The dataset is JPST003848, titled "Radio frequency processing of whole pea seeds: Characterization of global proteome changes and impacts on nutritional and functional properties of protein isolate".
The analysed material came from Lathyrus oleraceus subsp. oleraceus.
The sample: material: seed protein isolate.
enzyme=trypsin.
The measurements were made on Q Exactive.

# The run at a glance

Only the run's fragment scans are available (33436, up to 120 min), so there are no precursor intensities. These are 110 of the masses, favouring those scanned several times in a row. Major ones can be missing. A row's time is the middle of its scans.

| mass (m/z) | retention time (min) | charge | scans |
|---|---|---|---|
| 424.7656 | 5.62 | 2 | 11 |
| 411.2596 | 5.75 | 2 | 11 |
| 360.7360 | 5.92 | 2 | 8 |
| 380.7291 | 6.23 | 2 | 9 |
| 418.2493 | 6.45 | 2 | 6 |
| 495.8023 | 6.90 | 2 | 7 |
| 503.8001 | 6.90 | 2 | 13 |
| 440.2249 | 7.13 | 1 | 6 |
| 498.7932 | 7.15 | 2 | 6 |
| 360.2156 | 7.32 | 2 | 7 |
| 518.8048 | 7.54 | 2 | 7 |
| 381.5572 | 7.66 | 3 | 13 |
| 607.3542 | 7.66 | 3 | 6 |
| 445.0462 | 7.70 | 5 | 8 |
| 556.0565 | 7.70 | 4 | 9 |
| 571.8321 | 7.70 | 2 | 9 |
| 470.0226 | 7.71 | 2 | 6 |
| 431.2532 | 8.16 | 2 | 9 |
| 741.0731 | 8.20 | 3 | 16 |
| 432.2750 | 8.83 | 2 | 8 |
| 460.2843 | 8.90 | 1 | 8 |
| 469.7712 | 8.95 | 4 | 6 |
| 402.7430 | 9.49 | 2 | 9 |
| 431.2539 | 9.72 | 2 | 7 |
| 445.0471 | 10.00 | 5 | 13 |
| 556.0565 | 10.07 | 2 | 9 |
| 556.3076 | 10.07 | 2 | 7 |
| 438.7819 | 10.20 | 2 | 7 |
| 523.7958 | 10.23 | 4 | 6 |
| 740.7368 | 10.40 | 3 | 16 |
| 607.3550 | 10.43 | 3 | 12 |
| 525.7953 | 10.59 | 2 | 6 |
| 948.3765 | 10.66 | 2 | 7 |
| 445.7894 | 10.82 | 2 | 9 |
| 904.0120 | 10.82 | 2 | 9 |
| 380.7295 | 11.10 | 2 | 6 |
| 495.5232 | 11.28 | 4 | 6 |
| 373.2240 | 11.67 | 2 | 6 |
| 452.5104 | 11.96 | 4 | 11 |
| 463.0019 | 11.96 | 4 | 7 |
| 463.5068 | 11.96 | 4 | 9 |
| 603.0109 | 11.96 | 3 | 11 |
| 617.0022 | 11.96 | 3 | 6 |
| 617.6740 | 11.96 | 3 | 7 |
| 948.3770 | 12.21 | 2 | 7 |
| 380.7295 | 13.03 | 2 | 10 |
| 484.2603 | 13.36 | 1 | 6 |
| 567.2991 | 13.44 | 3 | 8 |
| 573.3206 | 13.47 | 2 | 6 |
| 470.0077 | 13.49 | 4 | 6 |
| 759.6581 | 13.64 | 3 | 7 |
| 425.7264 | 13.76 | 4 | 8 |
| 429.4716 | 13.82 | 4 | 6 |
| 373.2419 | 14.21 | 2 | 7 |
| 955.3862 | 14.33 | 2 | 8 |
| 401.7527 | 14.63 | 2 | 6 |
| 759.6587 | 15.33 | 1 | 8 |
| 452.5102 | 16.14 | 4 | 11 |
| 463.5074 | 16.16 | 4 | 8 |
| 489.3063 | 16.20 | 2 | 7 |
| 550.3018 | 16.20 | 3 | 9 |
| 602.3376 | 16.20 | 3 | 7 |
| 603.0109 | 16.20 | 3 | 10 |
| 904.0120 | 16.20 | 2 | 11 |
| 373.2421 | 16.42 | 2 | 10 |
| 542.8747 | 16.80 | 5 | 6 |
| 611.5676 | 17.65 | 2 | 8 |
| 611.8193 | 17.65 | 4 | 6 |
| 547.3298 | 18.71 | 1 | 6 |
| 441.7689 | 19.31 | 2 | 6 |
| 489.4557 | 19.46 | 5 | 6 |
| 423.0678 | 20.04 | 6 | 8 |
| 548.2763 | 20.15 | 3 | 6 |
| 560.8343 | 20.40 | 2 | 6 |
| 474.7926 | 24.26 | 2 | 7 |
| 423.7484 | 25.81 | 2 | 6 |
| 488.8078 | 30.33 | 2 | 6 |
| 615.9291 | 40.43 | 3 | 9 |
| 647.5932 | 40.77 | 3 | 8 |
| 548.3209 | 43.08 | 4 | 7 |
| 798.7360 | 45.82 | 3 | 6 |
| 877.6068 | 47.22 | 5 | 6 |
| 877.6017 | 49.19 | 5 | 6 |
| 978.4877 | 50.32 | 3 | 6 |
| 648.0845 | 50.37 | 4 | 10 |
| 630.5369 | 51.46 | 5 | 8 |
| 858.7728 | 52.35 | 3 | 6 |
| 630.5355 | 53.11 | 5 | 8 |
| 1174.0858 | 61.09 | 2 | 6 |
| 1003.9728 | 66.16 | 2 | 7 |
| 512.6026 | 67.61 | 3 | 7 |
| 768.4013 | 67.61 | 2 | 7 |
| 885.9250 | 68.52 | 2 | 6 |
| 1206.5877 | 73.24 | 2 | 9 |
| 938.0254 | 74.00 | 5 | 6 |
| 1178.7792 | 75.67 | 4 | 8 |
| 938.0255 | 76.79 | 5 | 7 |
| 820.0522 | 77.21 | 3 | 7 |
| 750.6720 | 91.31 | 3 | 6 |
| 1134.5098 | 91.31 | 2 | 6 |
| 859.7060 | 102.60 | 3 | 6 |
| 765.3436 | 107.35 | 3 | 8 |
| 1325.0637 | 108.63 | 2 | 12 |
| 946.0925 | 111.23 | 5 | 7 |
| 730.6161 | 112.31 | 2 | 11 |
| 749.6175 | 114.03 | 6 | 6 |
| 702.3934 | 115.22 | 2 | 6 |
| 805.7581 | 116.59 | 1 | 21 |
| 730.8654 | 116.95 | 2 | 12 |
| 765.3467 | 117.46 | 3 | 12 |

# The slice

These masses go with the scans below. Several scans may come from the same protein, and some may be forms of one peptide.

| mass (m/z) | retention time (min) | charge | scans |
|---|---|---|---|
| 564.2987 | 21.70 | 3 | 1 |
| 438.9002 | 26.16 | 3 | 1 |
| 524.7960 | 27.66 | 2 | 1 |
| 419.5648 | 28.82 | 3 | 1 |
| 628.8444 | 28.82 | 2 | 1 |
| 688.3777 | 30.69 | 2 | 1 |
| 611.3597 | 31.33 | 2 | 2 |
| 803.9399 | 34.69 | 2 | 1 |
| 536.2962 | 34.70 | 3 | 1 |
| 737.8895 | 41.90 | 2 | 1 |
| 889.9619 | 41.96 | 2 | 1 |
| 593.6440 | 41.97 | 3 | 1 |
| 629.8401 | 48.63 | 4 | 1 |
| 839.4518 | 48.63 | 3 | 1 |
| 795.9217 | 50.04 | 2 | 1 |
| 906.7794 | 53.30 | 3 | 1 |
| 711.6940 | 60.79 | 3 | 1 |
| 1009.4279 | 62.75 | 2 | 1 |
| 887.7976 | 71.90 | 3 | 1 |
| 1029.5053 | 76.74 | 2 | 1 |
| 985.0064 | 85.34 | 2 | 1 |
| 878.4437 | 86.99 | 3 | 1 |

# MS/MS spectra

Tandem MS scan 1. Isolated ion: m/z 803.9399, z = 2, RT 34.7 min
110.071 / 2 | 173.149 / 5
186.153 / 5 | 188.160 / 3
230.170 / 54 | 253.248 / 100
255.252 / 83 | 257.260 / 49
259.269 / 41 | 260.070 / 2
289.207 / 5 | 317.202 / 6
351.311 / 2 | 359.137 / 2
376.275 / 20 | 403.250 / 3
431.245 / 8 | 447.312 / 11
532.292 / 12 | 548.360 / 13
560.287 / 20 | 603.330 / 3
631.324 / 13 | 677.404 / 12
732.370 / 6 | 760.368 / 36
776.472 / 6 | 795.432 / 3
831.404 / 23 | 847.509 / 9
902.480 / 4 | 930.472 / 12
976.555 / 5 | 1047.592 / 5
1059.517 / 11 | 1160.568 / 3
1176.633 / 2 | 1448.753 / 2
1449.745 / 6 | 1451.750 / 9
Candidate peptides:
* [TMT6plex]-SNEAEAVETAK[TMT6plex] | secure, 99%
Protein: E2 ubiquitin-conjugating enzyme (KIW84_056699, A0A9D4X176)
Labelled peaks: intact tag = 230.170, a1 = 289.207, b1 = 317.202, y1 = 376.275, a2 = 403.250, b2 = 431.245, y2 = 447.312, a3 = 532.292, y3 = 548.360, b3 = 560.287, a4 = 603.330, b4 = 631.324, y4 = 677.404, a5 = 732.370, b5 = 760.368, y5 = 776.472, parent-NH3++ = 795.432, b6 = 831.404, y6 = 847.509, a7 = 902.480, b7 = 930.472, y7 = 976.555, y8 = 1047.592, b8 = 1059.517, b9 = 1160.568, y9 = 1176.633

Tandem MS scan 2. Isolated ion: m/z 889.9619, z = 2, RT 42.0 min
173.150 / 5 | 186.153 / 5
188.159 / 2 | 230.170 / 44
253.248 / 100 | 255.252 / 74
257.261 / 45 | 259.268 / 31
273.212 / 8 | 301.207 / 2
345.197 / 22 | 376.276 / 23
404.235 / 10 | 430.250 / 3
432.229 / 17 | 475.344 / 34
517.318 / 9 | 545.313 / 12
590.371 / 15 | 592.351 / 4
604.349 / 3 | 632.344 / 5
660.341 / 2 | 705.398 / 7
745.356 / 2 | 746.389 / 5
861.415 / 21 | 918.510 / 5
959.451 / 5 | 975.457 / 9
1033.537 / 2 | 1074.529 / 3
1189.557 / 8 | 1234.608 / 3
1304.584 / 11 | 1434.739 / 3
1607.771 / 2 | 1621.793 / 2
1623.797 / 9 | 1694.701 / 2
Candidate peptides:
* [TMT6plex]-DSLSNDNVDDVK[TMT6plex] | secure, 99%
Protein: Endoplasmin homolog (KIW84_060072, A0A9D4VYL1)
Labelled peaks: intact tag = 230.170, b1 = 345.197, y1 = 376.276, a2 = 404.235, b2 = 432.229, y2 = 475.344, a3 = 517.318, b3 = 545.313, y3 = 590.371, a4 = 604.349, b4 = 632.344, y4 = 705.398, b5 = 746.389, b6 = 861.415, y6 = 918.510, b7 = 975.457, y7 = 1033.537, b8 = 1074.529, b9 = 1189.557, y9 = 1234.608, b10 = 1304.584, y11 = 1434.739

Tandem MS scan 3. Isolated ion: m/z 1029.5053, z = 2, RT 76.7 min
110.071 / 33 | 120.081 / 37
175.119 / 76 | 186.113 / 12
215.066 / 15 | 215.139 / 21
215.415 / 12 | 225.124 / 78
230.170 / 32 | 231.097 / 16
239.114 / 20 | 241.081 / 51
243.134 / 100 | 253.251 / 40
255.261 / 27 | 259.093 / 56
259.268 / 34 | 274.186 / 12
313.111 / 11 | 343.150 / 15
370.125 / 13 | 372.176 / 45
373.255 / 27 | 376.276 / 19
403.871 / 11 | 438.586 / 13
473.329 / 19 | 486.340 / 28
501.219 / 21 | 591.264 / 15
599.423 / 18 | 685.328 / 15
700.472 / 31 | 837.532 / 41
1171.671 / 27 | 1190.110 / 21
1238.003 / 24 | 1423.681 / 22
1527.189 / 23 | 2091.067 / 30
Candidate peptides:
* [Acetyl]-SLEEEEEGFEHTLLVVR | secure, 99%
Protein: NECAP PHear domain-containing protein (KIW84_061479, A0A9D5A2E1)
Labelled peaks: imm(H) = 110.071, imm(F) = 120.081, y1 = 175.119, a2 = 215.139, b2-H2O = 225.124, internal-EE-CO = 231.097, internal-HT = 239.114, internal-EE-H2O = 241.081, b2 = 243.134, internal-EE = 259.093, y2 = 274.186, b3 = 372.176, y3 = 373.255, y4 = 486.340, b4 = 501.219, y5 = 599.423, y6 = 700.472, y7 = 837.532

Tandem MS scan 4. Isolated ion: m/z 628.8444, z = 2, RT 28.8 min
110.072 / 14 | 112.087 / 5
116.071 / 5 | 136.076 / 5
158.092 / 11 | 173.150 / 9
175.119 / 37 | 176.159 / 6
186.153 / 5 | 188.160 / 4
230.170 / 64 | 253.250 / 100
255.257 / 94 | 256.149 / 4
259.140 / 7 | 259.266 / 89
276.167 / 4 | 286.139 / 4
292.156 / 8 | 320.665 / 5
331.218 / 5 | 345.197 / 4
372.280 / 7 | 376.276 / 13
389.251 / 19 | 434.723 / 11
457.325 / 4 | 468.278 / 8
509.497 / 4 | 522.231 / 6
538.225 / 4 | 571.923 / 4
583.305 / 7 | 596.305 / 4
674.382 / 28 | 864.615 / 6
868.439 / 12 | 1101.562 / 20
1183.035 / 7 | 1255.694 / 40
Candidate peptides:
* [TMT6plex]-THDGLDLTR | secure, 99%
Protein: Guanosine nucleotide diphosphate dissociation inhibitor (KIW84_071644, A0A9D4VKR1)
Labelled peaks: imm(H) = 110.072, imm(R-NH3) = 112.087, y1-NH3 = 158.092, y1 = 175.119, intact tag = 230.170, y2-NH3 = 259.140, y2 = 276.167, internal-DGL = 286.139, b4++ = 320.665, b1 = 331.218, y3 = 389.251, b6++ = 434.723, b2 = 468.278, b3 = 583.305, y6 = 674.382, b6 = 868.439

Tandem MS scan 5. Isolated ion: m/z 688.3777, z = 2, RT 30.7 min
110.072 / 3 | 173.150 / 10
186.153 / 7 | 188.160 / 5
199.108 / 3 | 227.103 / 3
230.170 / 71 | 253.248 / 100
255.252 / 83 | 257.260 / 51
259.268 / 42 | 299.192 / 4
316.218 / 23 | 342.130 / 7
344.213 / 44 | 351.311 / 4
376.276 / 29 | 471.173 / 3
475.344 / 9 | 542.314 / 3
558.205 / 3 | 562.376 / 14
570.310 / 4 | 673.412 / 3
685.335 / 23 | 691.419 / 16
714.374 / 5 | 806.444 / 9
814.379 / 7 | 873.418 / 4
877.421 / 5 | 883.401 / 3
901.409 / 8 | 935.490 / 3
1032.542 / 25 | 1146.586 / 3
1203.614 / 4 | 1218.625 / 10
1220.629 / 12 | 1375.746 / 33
Candidate peptides:
* [TMT6plex]-NPEDESVK[TMT6plex] | secure, 99%
Protein: Endoplasmin homolog (KIW84_060072, A0A9D4VYL1)
Labelled peaks: intact tag = 230.170, a1 = 316.218, internal-PED = 342.130, b1 = 344.213, y1 = 376.276, internal-PEDE = 471.173, y2 = 475.344, a3 = 542.314, internal-PEDES = 558.205, y3 = 562.376, b3 = 570.310, y4-H2O = 673.412, b4 = 685.335, y4 = 691.419, y5 = 806.444, b5 = 814.379, a6 = 873.418, b6-H2O = 883.401, b6 = 901.409, y6 = 935.490, y7 = 1032.542, parent = 1375.746

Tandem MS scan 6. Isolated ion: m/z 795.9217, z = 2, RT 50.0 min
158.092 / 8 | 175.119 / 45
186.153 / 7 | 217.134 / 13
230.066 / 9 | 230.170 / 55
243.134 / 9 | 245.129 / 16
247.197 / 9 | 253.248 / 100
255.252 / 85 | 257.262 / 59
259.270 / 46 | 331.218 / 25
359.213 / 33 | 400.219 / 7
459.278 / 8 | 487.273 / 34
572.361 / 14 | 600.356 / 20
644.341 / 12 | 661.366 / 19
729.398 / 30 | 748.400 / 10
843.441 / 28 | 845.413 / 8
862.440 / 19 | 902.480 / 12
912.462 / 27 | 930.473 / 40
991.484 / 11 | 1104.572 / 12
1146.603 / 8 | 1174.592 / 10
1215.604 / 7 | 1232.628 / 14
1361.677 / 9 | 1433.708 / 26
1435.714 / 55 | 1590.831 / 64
Candidate peptides:
* [TMT6plex]-EQLENSPFLER | secure, 99%
Protein: Endoplasmin homolog (KIW84_060072, A0A9D4VYL1)
Labelled peaks: y1-NH3 = 158.092, y1 = 175.119, internal-PF-CO = 217.134, intact tag = 230.170, internal-LE = 243.134, internal-PF = 245.129, a1 = 331.218, b1 = 359.213, y3-NH3 = 400.219, a2 = 459.278, b2 = 487.273, a3 = 572.361, b3 = 600.356, y5-NH3 = 644.341, y5 = 661.366, b4 = 729.398, y6 = 748.400, b5 = 843.441, y7-NH3 = 845.413, y7 = 862.440, a6 = 902.480, b6-H2O = 912.462, b6 = 930.473, y8 = 991.484, y9 = 1104.572, a8 = 1146.603, b8 = 1174.592, y10-NH3 = 1215.604, y10 = 1232.628, parent = 1590.831

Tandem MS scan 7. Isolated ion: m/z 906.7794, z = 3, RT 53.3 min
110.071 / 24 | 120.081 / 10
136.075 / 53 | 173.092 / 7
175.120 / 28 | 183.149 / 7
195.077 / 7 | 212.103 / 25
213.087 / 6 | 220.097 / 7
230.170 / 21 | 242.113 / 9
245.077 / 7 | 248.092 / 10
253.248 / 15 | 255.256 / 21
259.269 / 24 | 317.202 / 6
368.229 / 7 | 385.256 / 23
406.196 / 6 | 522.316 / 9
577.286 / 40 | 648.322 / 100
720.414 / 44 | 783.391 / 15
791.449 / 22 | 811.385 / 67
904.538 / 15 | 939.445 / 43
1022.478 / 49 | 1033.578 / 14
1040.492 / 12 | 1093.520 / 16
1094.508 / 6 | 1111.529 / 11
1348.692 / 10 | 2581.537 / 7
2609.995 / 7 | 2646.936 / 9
Candidate peptides:
* [TMT6plex]-SMEAYQTASTAAEDELAPTHPIR | secure, 99%
Protein: 14-3-3-like protein GF14-C (KIW84_071826, A0A9D4VKF6)
Labelled peaks: imm(H) = 110.071, imm(Y) = 136.075, internal-TA = 173.092, y1 = 175.120, intact tag = 230.170, internal-ED = 245.077, b1 = 317.202, y3-NH3 = 368.229, y3 = 385.256, y4 = 522.316, b3 = 577.286, b4 = 648.322, y6 = 720.414, a5 = 783.391, y7 = 791.449, b5 = 811.385, y8 = 904.538, b6 = 939.445, b7-H2O = 1022.478, y9 = 1033.578, b7 = 1040.492, b8-H2O = 1093.520, b8-NH3 = 1094.508, b8 = 1111.529, y12 = 1348.692

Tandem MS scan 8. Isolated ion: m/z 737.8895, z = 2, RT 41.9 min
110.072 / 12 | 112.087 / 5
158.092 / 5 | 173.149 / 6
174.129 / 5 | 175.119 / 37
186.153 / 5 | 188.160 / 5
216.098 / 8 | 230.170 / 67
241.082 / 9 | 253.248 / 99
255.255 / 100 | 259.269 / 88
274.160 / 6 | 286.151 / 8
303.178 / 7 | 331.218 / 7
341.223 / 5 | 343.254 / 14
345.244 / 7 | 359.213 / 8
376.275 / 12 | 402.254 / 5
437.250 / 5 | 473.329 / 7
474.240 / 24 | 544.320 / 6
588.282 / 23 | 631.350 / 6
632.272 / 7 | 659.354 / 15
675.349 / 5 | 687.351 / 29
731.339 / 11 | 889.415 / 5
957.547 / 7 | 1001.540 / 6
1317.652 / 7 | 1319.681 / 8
Candidate peptides: no reliable match

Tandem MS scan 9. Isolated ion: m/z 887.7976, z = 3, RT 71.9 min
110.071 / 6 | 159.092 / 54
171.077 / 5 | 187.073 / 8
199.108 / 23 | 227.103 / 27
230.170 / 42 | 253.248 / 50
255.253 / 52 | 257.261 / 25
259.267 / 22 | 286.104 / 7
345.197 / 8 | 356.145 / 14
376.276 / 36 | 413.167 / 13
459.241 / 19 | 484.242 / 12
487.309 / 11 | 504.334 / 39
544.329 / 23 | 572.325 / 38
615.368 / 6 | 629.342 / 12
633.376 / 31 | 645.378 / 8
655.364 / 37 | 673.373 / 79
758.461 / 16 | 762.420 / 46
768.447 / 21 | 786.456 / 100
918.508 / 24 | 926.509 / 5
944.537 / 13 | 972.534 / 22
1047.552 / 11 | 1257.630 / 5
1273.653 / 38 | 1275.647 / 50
Candidate peptides:
* [TMT6plex]-DNLTLWTSDIPEEGVEEQK[TMT6plex] | secure, 99%
Protein: 14-3-3-like protein GF14-C (KIW84_071826, A0A9D4VKF6)
Labelled peaks: imm(W) = 159.092, internal-EG = 187.073, internal-PE-CO = 199.108, internal-PE = 227.103, intact tag = 230.170, b1 = 345.197, internal-PEE = 356.145, y1 = 376.276, internal-PEEG = 413.167, b2 = 459.241, y2-NH3 = 487.309, y2 = 504.334, a3 = 544.329, b3 = 572.325, y3-H2O = 615.368, y3 = 633.376, a4 = 645.378, b4-H2O = 655.364, b4 = 673.373, a5 = 758.461, y4 = 762.420, b5-H2O = 768.447, b5 = 786.456, y6 = 918.508, a6 = 944.537, b6 = 972.534, y7 = 1047.552, b9-H2O = 1257.630, y9 = 1273.653, b9 = 1275.647

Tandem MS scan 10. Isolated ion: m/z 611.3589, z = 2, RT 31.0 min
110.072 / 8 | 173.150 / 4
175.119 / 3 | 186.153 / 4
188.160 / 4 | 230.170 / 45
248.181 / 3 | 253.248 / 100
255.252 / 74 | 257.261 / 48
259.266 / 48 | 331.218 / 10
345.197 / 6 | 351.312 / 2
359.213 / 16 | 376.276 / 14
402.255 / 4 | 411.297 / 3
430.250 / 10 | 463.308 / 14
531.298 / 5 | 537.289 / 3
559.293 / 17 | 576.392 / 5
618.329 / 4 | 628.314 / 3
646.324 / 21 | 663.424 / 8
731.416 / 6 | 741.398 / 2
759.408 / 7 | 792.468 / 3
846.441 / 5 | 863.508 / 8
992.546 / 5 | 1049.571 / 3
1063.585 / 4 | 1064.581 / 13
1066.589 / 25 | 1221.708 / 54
Candidate peptides:
* [TMT6plex]-EAESISK[TMT6plex] | secure, 99%
Protein: Endoplasmin homolog (KIW84_060072, A0A9D4VYL1)
Labelled peaks: intact tag = 230.170, a1 = 331.218, b1 = 359.213, y1 = 376.276, a2 = 402.255, b2 = 430.250, y2 = 463.308, a3 = 531.298, b3 = 559.293, y3 = 576.392, a4 = 618.329, b4-H2O = 628.314, b4 = 646.324, y4 = 663.424, a5 = 731.416, b5-H2O = 741.398, b5 = 759.408, y5 = 792.468, b6 = 846.441, y6 = 863.508, parent = 1221.708

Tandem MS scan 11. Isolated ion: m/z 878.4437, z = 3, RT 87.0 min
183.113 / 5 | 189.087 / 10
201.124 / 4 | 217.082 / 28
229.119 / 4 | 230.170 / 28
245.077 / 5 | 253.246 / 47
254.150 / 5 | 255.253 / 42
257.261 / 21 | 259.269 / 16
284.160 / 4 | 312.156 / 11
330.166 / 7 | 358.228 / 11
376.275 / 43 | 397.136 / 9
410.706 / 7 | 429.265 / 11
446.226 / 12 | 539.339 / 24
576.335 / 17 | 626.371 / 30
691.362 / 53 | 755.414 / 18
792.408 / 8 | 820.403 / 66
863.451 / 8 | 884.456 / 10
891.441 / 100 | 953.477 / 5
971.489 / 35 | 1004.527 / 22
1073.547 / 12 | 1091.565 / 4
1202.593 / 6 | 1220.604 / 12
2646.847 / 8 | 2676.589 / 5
Candidate peptides:
* [TMT6plex]-QAFDEAISELDTLSEESYK[TMT6plex] | secure, 99%
Protein: 14-3-3-like protein GF14-C (KIW84_071826, A0A9D4VKF6)
Labelled peaks: internal-IS-H2O = 183.113, internal-SE-CO = 189.087, internal-IS = 201.124, internal-SE = 217.082, internal-LD = 229.119, intact tag = 230.170, internal-DE = 245.077, internal-ISE-H2O = 312.156, internal-ISE = 330.166, b1 = 358.228, y1 = 376.275, b2 = 429.265, y2 = 539.339, b3 = 576.335, y3 = 626.371, b4 = 691.362, y4 = 755.414, a5 = 792.408, b5 = 820.403, a6 = 863.451, y5 = 884.456, b6 = 891.441, y6-H2O = 953.477, y6 = 971.489, b7 = 1004.527, b8-H2O = 1073.547, b8 = 1091.565, b9-H2O = 1202.593, b9 = 1220.604

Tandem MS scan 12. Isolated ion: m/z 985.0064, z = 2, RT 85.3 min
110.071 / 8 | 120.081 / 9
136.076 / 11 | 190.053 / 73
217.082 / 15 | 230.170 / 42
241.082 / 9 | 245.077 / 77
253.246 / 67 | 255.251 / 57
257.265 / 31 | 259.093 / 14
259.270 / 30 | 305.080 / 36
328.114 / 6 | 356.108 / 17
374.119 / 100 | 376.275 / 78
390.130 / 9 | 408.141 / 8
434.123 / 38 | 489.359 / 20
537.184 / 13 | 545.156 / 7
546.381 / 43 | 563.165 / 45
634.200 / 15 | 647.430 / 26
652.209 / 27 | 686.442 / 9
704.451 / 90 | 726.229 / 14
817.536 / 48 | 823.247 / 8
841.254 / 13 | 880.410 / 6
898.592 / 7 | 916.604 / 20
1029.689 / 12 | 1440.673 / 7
Candidate peptides:
* [Acetyl]-M[Oxidation]DEEYDVIVLGTGLK[TMT6plex] | secure, 99%
Protein: Guanosine nucleotide diphosphate dissociation inhibitor (KIW84_071644, A0A9D4VKR1)
Labelled peaks: imm(Y) = 136.076, b1 = 190.053, internal-DE-CO = 217.082, intact tag = 230.170, b2-CH4SO = 241.082, internal-DE = 245.077, internal-EE = 259.093, b2 = 305.080, internal-DEE-H2O = 356.108, internal-DEE = 374.119, y1 = 376.275, internal-EYD-H2O = 390.130, internal-EYD = 408.141, b3 = 434.123, y2 = 489.359, internal-DEEY = 537.184, b4-H2O = 545.156, y3 = 546.381, b4 = 563.165, y4 = 647.430, y5-H2O = 686.442, y5 = 704.451, b5 = 726.229, y6 = 817.536, b6-H2O = 823.247, b6 = 841.254, y7-H2O = 898.592, y7 = 916.604, y8 = 1029.689

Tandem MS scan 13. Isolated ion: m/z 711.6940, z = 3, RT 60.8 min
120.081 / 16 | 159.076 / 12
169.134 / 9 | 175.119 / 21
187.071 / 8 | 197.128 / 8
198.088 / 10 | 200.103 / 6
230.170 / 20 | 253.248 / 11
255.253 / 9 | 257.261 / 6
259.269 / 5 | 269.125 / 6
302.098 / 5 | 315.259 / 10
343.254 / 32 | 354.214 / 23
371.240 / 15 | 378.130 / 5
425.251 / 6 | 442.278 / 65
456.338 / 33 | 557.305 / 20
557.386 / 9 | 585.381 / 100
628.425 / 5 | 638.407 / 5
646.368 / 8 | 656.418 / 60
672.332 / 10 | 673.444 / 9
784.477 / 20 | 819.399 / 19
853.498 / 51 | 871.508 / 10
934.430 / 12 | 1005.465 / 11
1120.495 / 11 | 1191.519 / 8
Candidate peptides:
* [TMT6plex]-ILEAQSAADADFDDAPVR | secure, 99%
Protein: Transmembrane protein (KIW84_072066, A0A9D4VL80)
Labelled peaks: imm(F) = 120.081, internal-SA = 159.076, internal-PV-CO = 169.134, y1 = 175.119, internal-AD = 187.071, internal-PV = 197.128, internal-AQ = 200.103, intact tag = 230.170, internal-DAD = 302.098, a1 = 315.259, b1 = 343.254, y3-NH3 = 354.214, y3 = 371.240, internal-DFD = 378.130, y4-NH3 = 425.251, y4 = 442.278, b2 = 456.338, y5 = 557.305, a3 = 557.386, b3 = 585.381, a4 = 628.425, b4-H2O = 638.407, b4 = 656.418, y6 = 672.332, b5 = 784.477, y7 = 819.399, b6-H2O = 853.498, b6 = 871.508, y8 = 934.430, y9 = 1005.465, y10 = 1120.495, y11 = 1191.519

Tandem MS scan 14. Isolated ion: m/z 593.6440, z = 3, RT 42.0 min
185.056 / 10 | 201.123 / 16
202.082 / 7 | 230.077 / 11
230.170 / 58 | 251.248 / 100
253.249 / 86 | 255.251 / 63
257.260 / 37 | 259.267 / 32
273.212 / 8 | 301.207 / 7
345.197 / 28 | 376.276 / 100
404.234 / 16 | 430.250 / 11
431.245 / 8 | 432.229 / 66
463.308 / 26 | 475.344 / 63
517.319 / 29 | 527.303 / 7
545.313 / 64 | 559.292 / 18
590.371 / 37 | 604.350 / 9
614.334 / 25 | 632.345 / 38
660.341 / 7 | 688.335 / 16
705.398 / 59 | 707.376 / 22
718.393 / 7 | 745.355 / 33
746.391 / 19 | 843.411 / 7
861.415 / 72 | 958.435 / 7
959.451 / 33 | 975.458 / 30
The same neutral mass as scan 2, at another charge and at about the same time. Recurring here: scan 2's b4, b5, b6, b7, y1, y2, y3 and y4.
Candidate peptides:
* [TMT6plex]-DSLSNDNVDDVK[TMT6plex] | secure, 99%
Protein: Endoplasmin homolog (KIW84_060072, A0A9D4VYL1)
Labelled peaks: internal-SL = 201.123, internal-SN = 202.082, internal-ND = 230.077, intact tag = 230.170, b1 = 345.197, y1 = 376.276, a2 = 404.234, b2 = 432.229, y2 = 475.344, a3 = 517.319, b3-H2O = 527.303, b3 = 545.313, y3 = 590.371, a4 = 604.350, b4-H2O = 614.334, b4 = 632.345, y4 = 705.398, a5 = 718.393, b5 = 746.391, b6-H2O = 843.411, b6 = 861.415, b7-NH3 = 958.435, b7 = 975.458

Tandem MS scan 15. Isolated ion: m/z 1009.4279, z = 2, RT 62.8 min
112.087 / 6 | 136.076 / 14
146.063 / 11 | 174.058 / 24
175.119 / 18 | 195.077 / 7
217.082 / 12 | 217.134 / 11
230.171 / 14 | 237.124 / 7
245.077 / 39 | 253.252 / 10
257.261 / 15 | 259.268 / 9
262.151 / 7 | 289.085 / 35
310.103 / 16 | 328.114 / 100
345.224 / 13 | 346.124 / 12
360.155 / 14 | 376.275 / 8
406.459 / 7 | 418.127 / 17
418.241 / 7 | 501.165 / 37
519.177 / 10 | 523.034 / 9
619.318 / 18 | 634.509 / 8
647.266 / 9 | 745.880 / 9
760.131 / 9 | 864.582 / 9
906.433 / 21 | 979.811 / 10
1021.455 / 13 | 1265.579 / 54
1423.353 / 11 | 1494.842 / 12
Candidate peptides:
* [Acetyl]-MDETYAPFDSAESNGVSR | secure, 99%
Protein: Transmembrane protein (KIW84_072066, A0A9D4VL80)
Labelled peaks: imm(R-NH3) = 112.087, imm(Y) = 136.076, a1 = 146.063, b1 = 174.058, y1 = 175.119, internal-ES = 217.082, internal-DE = 245.077, y2 = 262.151, b2 = 289.085, internal-DET-H2O = 328.114, internal-DET = 346.124, internal-PFD = 360.155, b3 = 418.127, y4 = 418.241, b4-H2O = 501.165, b4 = 519.177, y6 = 619.318, internal-PFDSAE = 647.266, y9 = 906.433, y10 = 1021.455, y12 = 1265.579

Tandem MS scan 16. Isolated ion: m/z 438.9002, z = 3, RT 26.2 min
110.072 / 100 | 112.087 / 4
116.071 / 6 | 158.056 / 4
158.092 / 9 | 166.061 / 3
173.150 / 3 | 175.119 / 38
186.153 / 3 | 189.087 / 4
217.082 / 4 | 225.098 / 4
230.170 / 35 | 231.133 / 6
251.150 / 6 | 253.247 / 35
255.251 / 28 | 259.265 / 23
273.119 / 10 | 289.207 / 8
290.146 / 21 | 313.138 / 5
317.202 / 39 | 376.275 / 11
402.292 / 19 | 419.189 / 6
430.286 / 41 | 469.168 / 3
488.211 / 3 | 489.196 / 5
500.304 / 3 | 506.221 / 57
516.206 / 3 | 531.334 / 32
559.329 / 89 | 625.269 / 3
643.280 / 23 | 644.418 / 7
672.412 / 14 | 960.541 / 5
Candidate peptides:
* [TMT6plex]-SLELHSEDR | secure, 99%
Protein: Transmembrane protein (KIW84_072066, A0A9D4VL80)
Labelled peaks: imm(H) = 110.072, imm(R-NH3) = 112.087, y1-NH3 = 158.092, y1 = 175.119, internal-SE-CO = 189.087, internal-SE = 217.082, internal-HS = 225.098, intact tag = 230.170, internal-LH = 251.150, y2-NH3 = 273.119, a1 = 289.207, y2 = 290.146, y5-H2O++ = 313.138, b1 = 317.202, a2 = 402.292, y3 = 419.189, b2 = 430.286, internal-HSED = 469.168, y4-H2O = 488.211, y4-NH3 = 489.196, y4 = 506.221, a3 = 531.334, b3 = 559.329, y5-H2O = 625.269, y5 = 643.280, a4 = 644.418, b4 = 672.412

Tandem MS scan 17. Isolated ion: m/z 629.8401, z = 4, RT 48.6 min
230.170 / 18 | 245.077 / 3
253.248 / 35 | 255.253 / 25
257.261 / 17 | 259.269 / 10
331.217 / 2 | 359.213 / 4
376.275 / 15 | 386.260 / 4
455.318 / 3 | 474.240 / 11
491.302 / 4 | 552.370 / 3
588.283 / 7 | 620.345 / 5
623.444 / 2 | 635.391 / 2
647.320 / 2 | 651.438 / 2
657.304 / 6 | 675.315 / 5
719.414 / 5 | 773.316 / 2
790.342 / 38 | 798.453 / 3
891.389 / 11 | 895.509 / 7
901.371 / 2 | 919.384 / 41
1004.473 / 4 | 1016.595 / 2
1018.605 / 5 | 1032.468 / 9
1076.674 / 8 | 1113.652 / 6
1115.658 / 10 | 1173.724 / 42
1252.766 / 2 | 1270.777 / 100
Candidate peptides:
* [TMT6plex]-EDNSDELVDPPK[TMT6plex]VEDK[TMT6plex] | secure, 99%
Protein: Endoplasmin homolog (KIW84_060072, A0A9D4VYL1)
Labelled peaks: intact tag = 230.170, internal-DE = 245.077, a1 = 331.217, b1 = 359.213, y1 = 376.275, internal-PK[TMT6plex] = 455.318, b2 = 474.240, y2 = 491.302, internal-PPK[TMT6plex] = 552.370, b3 = 588.283, y3 = 620.345, a4 = 647.320, internal-PPK[TMT6plex]V = 651.438, b4-H2O = 657.304, b4 = 675.315, y4 = 719.414, b5-NH3 = 773.316, b5 = 790.342, internal-PK[TMT6plex]VED = 798.453, a6 = 891.389, internal-PPK[TMT6plex]VED = 895.509, b6-H2O = 901.371, b6 = 919.384, a7 = 1004.473, b7 = 1032.468, y5 = 1076.674, y6 = 1173.724, y7-H2O = 1252.766, y7 = 1270.777

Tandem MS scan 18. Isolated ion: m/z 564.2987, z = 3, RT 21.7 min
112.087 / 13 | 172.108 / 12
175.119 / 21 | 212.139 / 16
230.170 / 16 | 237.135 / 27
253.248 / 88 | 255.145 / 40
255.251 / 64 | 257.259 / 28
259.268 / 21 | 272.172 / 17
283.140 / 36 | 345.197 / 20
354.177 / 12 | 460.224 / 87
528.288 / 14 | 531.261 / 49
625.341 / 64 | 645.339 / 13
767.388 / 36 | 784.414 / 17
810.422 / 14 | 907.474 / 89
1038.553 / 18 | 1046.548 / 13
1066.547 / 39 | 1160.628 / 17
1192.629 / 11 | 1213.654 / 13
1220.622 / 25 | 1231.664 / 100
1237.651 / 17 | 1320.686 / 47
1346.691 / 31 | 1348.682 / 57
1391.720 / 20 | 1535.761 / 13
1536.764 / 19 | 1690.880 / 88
Candidate peptides:
* [TMT6plex]-DDAPRPGQPGQAPR | secure, 99%
Protein: 40S ribosomal protein S26 (KIW84_052143, A0A9D5AEU6)
Labelled peaks: imm(R-NH3) = 112.087, y3++ = 172.108, y1 = 175.119, intact tag = 230.170, y2-NH3 = 255.145, y2 = 272.172, internal-PGQ = 283.140, b1 = 345.197, internal-PGQA = 354.177, b2 = 460.224, y5 = 528.288, b3 = 531.261, y6 = 625.341, b5-NH3 = 767.388, b5 = 784.414, y8 = 810.422, y9 = 907.474, a8 = 1038.553, y10-NH3 = 1046.548, b8 = 1066.547, y11 = 1160.628, a10 = 1192.629, b10 = 1220.622, y12 = 1231.664, a11 = 1320.686, y13 = 1346.691, b11 = 1348.682, parent = 1690.880

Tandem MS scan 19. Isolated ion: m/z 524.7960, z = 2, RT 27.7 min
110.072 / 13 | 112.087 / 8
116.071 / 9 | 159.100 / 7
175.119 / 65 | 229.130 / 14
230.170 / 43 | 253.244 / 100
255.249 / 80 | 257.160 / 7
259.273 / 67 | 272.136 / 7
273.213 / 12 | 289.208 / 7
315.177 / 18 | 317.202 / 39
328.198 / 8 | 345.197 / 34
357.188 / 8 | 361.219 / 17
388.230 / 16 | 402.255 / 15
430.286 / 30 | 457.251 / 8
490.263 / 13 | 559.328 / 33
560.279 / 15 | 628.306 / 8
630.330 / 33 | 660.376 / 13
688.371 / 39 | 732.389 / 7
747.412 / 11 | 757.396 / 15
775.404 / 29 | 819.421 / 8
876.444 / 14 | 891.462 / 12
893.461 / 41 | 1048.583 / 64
Candidate peptides:
* [TMT6plex]-SIEESVR | secure, 99%
Protein: Adenosine kinase (KIW84_061963, A0A9D5A7P3)
Labelled peaks: imm(R-NH3) = 112.087, y1 = 175.119, intact tag = 230.170, y2-NH3 = 257.160, a1 = 289.208, b1 = 317.202, y3 = 361.219, b2 = 430.286, y4 = 490.263, b3 = 559.328, a4 = 660.376, b4 = 688.371, y6 = 732.389, a5 = 747.412, b5-H2O = 757.396, b5 = 775.404, parent = 1048.583

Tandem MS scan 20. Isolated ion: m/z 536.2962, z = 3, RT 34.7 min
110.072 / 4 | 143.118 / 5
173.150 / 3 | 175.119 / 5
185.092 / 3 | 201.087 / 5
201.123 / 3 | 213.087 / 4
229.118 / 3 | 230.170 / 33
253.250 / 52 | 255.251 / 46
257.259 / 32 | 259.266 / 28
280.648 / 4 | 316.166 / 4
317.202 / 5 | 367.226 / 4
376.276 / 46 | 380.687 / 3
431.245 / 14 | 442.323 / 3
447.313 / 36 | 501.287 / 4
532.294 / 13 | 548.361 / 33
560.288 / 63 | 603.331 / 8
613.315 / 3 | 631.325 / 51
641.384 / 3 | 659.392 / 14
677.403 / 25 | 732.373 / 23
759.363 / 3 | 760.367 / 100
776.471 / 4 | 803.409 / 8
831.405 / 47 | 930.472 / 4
Same neutral mass as scan 1, at another charge and at about the same time. Recurring here: that scan's b5, b6, b7, y1, y2, y3, y4 and y5.
Candidate peptides:
* [TMT6plex]-SNEAEAVETAK[TMT6plex] | secure, 99%
Protein: E2 ubiquitin-conjugating enzyme (KIW84_056699, A0A9D4X176)
Labelled peaks: internal-EA = 201.087, internal-VE-CO = 201.123, internal-VE = 229.118, intact tag = 230.170, b1 = 317.202, y1 = 376.276, b2 = 431.245, y2 = 447.313, a3 = 532.294, y3 = 548.361, b3 = 560.288, a4 = 603.331, b4-H2O = 613.315, b4 = 631.325, y4-H2O = 659.392, y4 = 677.403, a5 = 732.373, b5 = 760.367, y5 = 776.471, a6 = 803.409, b6 = 831.405, b7 = 930.472

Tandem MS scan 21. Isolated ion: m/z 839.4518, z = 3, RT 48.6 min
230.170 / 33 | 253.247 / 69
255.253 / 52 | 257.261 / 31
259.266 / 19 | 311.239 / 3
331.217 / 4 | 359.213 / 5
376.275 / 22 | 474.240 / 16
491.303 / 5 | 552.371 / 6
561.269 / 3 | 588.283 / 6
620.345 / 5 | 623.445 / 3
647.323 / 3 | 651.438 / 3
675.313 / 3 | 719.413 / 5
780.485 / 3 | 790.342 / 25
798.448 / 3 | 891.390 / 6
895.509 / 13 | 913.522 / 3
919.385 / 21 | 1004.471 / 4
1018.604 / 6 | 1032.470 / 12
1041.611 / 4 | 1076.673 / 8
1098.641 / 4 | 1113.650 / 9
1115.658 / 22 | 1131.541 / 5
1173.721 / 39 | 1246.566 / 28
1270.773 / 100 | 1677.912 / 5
The same neutral mass as scan 17, in a different charge state and at about the same time. Recurring here: that scan's b7, y1, y2, y3, y4, y5, y6 and y7.
Candidate peptides:
* [TMT6plex]-EDNSDELVDPPK[TMT6plex]VEDK[TMT6plex] | secure, 99%
Protein: Endoplasmin homolog (KIW84_060072, A0A9D4VYL1)
Labelled peaks: intact tag = 230.170, a1 = 331.217, b1 = 359.213, y1 = 376.275, b2 = 474.240, y2 = 491.303, internal-PPK[TMT6plex] = 552.371, b3 = 588.283, y3 = 620.345, a4 = 647.323, internal-PPK[TMT6plex]V = 651.438, b4 = 675.313, y4 = 719.413, internal-PPK[TMT6plex]VE = 780.485, b5 = 790.342, a6 = 891.390, internal-PPK[TMT6plex]VED = 895.509, b6 = 919.385, a7 = 1004.471, b7 = 1032.470, y5 = 1076.673, b8 = 1131.541, y6 = 1173.721, b9 = 1246.566, y7 = 1270.773

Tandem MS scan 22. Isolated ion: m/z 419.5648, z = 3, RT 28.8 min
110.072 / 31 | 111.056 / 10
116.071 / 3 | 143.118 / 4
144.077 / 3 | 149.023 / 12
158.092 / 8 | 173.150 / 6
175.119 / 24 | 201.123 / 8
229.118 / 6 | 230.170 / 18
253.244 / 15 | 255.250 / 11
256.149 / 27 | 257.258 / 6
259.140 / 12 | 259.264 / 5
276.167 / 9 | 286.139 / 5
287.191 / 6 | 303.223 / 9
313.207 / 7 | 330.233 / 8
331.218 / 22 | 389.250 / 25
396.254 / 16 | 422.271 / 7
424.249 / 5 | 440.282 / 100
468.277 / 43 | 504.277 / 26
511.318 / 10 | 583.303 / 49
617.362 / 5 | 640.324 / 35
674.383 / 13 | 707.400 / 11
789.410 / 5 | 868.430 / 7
Same neutral mass as scan 4, in a different charge state and at about the same time. Recurring here: scan 4's b1, b2, b3, b6, y1, y2, y3 and y6.
Candidate peptides:
* [TMT6plex]-THDGLDLTR | secure, 99%
Protein: Guanosine nucleotide diphosphate dissociation inhibitor (KIW84_071644, A0A9D4VKR1)
Labelled peaks: imm(H) = 110.072, y1-NH3 = 158.092, y1 = 175.119, internal-LD-CO = 201.123, internal-LD = 229.118, intact tag = 230.170, y2-NH3 = 259.140, y2 = 276.167, internal-DGL = 286.139, a1 = 303.223, b1 = 331.218, y3 = 389.250, a2 = 440.282, b2 = 468.277, y4 = 504.277, b3 = 583.303, y5 = 617.362, b4 = 640.324, y6 = 674.383, y7 = 789.410, b6 = 868.430

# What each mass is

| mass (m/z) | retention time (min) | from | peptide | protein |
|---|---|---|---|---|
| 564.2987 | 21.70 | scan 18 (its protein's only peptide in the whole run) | [TMT6plex]-DDAPRPGQPGQAPR | 40S ribosomal protein S26 (A0A9D5AEU6) (rests on one peptide) |
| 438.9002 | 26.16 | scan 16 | [TMT6plex]-SLELHSEDR | Transmembrane protein (A0A9D4VL80) |
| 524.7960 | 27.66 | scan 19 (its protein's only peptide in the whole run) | [TMT6plex]-SIEESVR | Adenosine kinase (A0A9D5A7P3) (rests on one peptide) |
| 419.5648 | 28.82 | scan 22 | [TMT6plex]-THDGLDLTR | Guanosine nucleotide diphosphate dissociation inhibitor (A0A9D4VKR1) |
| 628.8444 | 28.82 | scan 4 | [TMT6plex]-THDGLDLTR | Guanosine nucleotide diphosphate dissociation inhibitor (A0A9D4VKR1) |
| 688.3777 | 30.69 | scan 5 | [TMT6plex]-NPEDESVK[TMT6plex] | Endoplasmin homolog (A0A9D4VYL1) |
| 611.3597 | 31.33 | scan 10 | [TMT6plex]-EAESISK[TMT6plex] | Endoplasmin homolog (A0A9D4VYL1) |
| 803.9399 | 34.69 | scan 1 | [TMT6plex]-SNEAEAVETAK[TMT6plex] | E2 ubiquitin-conjugating enzyme (A0A9D4X176) |
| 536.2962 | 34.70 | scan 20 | [TMT6plex]-SNEAEAVETAK[TMT6plex] | E2 ubiquitin-conjugating enzyme (A0A9D4X176) |
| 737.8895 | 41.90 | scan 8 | no label | - |
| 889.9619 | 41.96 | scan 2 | [TMT6plex]-DSLSNDNVDDVK[TMT6plex] | Endoplasmin homolog (A0A9D4VYL1) |
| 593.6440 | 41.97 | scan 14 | [TMT6plex]-DSLSNDNVDDVK[TMT6plex] | Endoplasmin homolog (A0A9D4VYL1) |
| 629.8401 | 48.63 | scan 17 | [TMT6plex]-EDNSDELVDPPK[TMT6plex]VEDK[TMT6plex] | Endoplasmin homolog (A0A9D4VYL1) |
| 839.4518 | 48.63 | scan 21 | [TMT6plex]-EDNSDELVDPPK[TMT6plex]VEDK[TMT6plex] | Endoplasmin homolog (A0A9D4VYL1) |
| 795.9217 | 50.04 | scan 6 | [TMT6plex]-EQLENSPFLER | Endoplasmin homolog (A0A9D4VYL1) |
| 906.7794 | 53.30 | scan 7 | [TMT6plex]-SMEAYQTASTAAEDELAPTHPIR | 14-3-3-like protein GF14-C (A0A9D4VKF6) |
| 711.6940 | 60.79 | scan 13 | [TMT6plex]-ILEAQSAADADFDDAPVR | Transmembrane protein (A0A9D4VL80) |
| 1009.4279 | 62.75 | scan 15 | [Acetyl]-MDETYAPFDSAESNGVSR | Transmembrane protein (A0A9D4VL80) |
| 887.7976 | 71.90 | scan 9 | [TMT6plex]-DNLTLWTSDIPEEGVEEQK[TMT6plex] | 14-3-3-like protein GF14-C (A0A9D4VKF6) |
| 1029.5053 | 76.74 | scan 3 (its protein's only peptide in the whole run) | [Acetyl]-SLEEEEEGFEHTLLVVR | NECAP PHear domain-containing protein (A0A9D5A2E1) (rests on one peptide) |
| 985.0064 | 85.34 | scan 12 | [Acetyl]-M[Oxidation]DEEYDVIVLGTGLK[TMT6plex] | Guanosine nucleotide diphosphate dissociation inhibitor (A0A9D4VKR1) |
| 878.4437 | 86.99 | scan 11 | [TMT6plex]-QAFDEAISELDTLSEESYK[TMT6plex] | 14-3-3-like protein GF14-C (A0A9D4VKF6) |

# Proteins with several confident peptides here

- Scans 2, 5, 6, 10, 14, 17 and 21: 5 peptides of Endoplasmin homolog (KIW84_060072, A0A9D4VYL1). These scans cover residues 32-47, 65-71, 579-589, 652-663 and 729-736 of its 817 residues.
- Scans 4, 12 and 22: 2 peptides of Guanosine nucleotide diphosphate dissociation inhibitor (KIW84_071644, A0A9D4VKR1). These scans cover residues 1-15 and 156-164 of its 444 residues.
- Scans 7, 9 and 11: 3 peptides of 14-3-3-like protein GF14-C (KIW84_071826, A0A9D4VKF6). These scans cover residues 151-173, 200-218 and 229-247 of its 259 residues.
- Scans 13, 15 and 16: 3 peptides of Transmembrane protein (KIW84_072066, A0A9D4VL80). These scans cover residues 1-18, 58-66 and 70-87 of its 580 residues.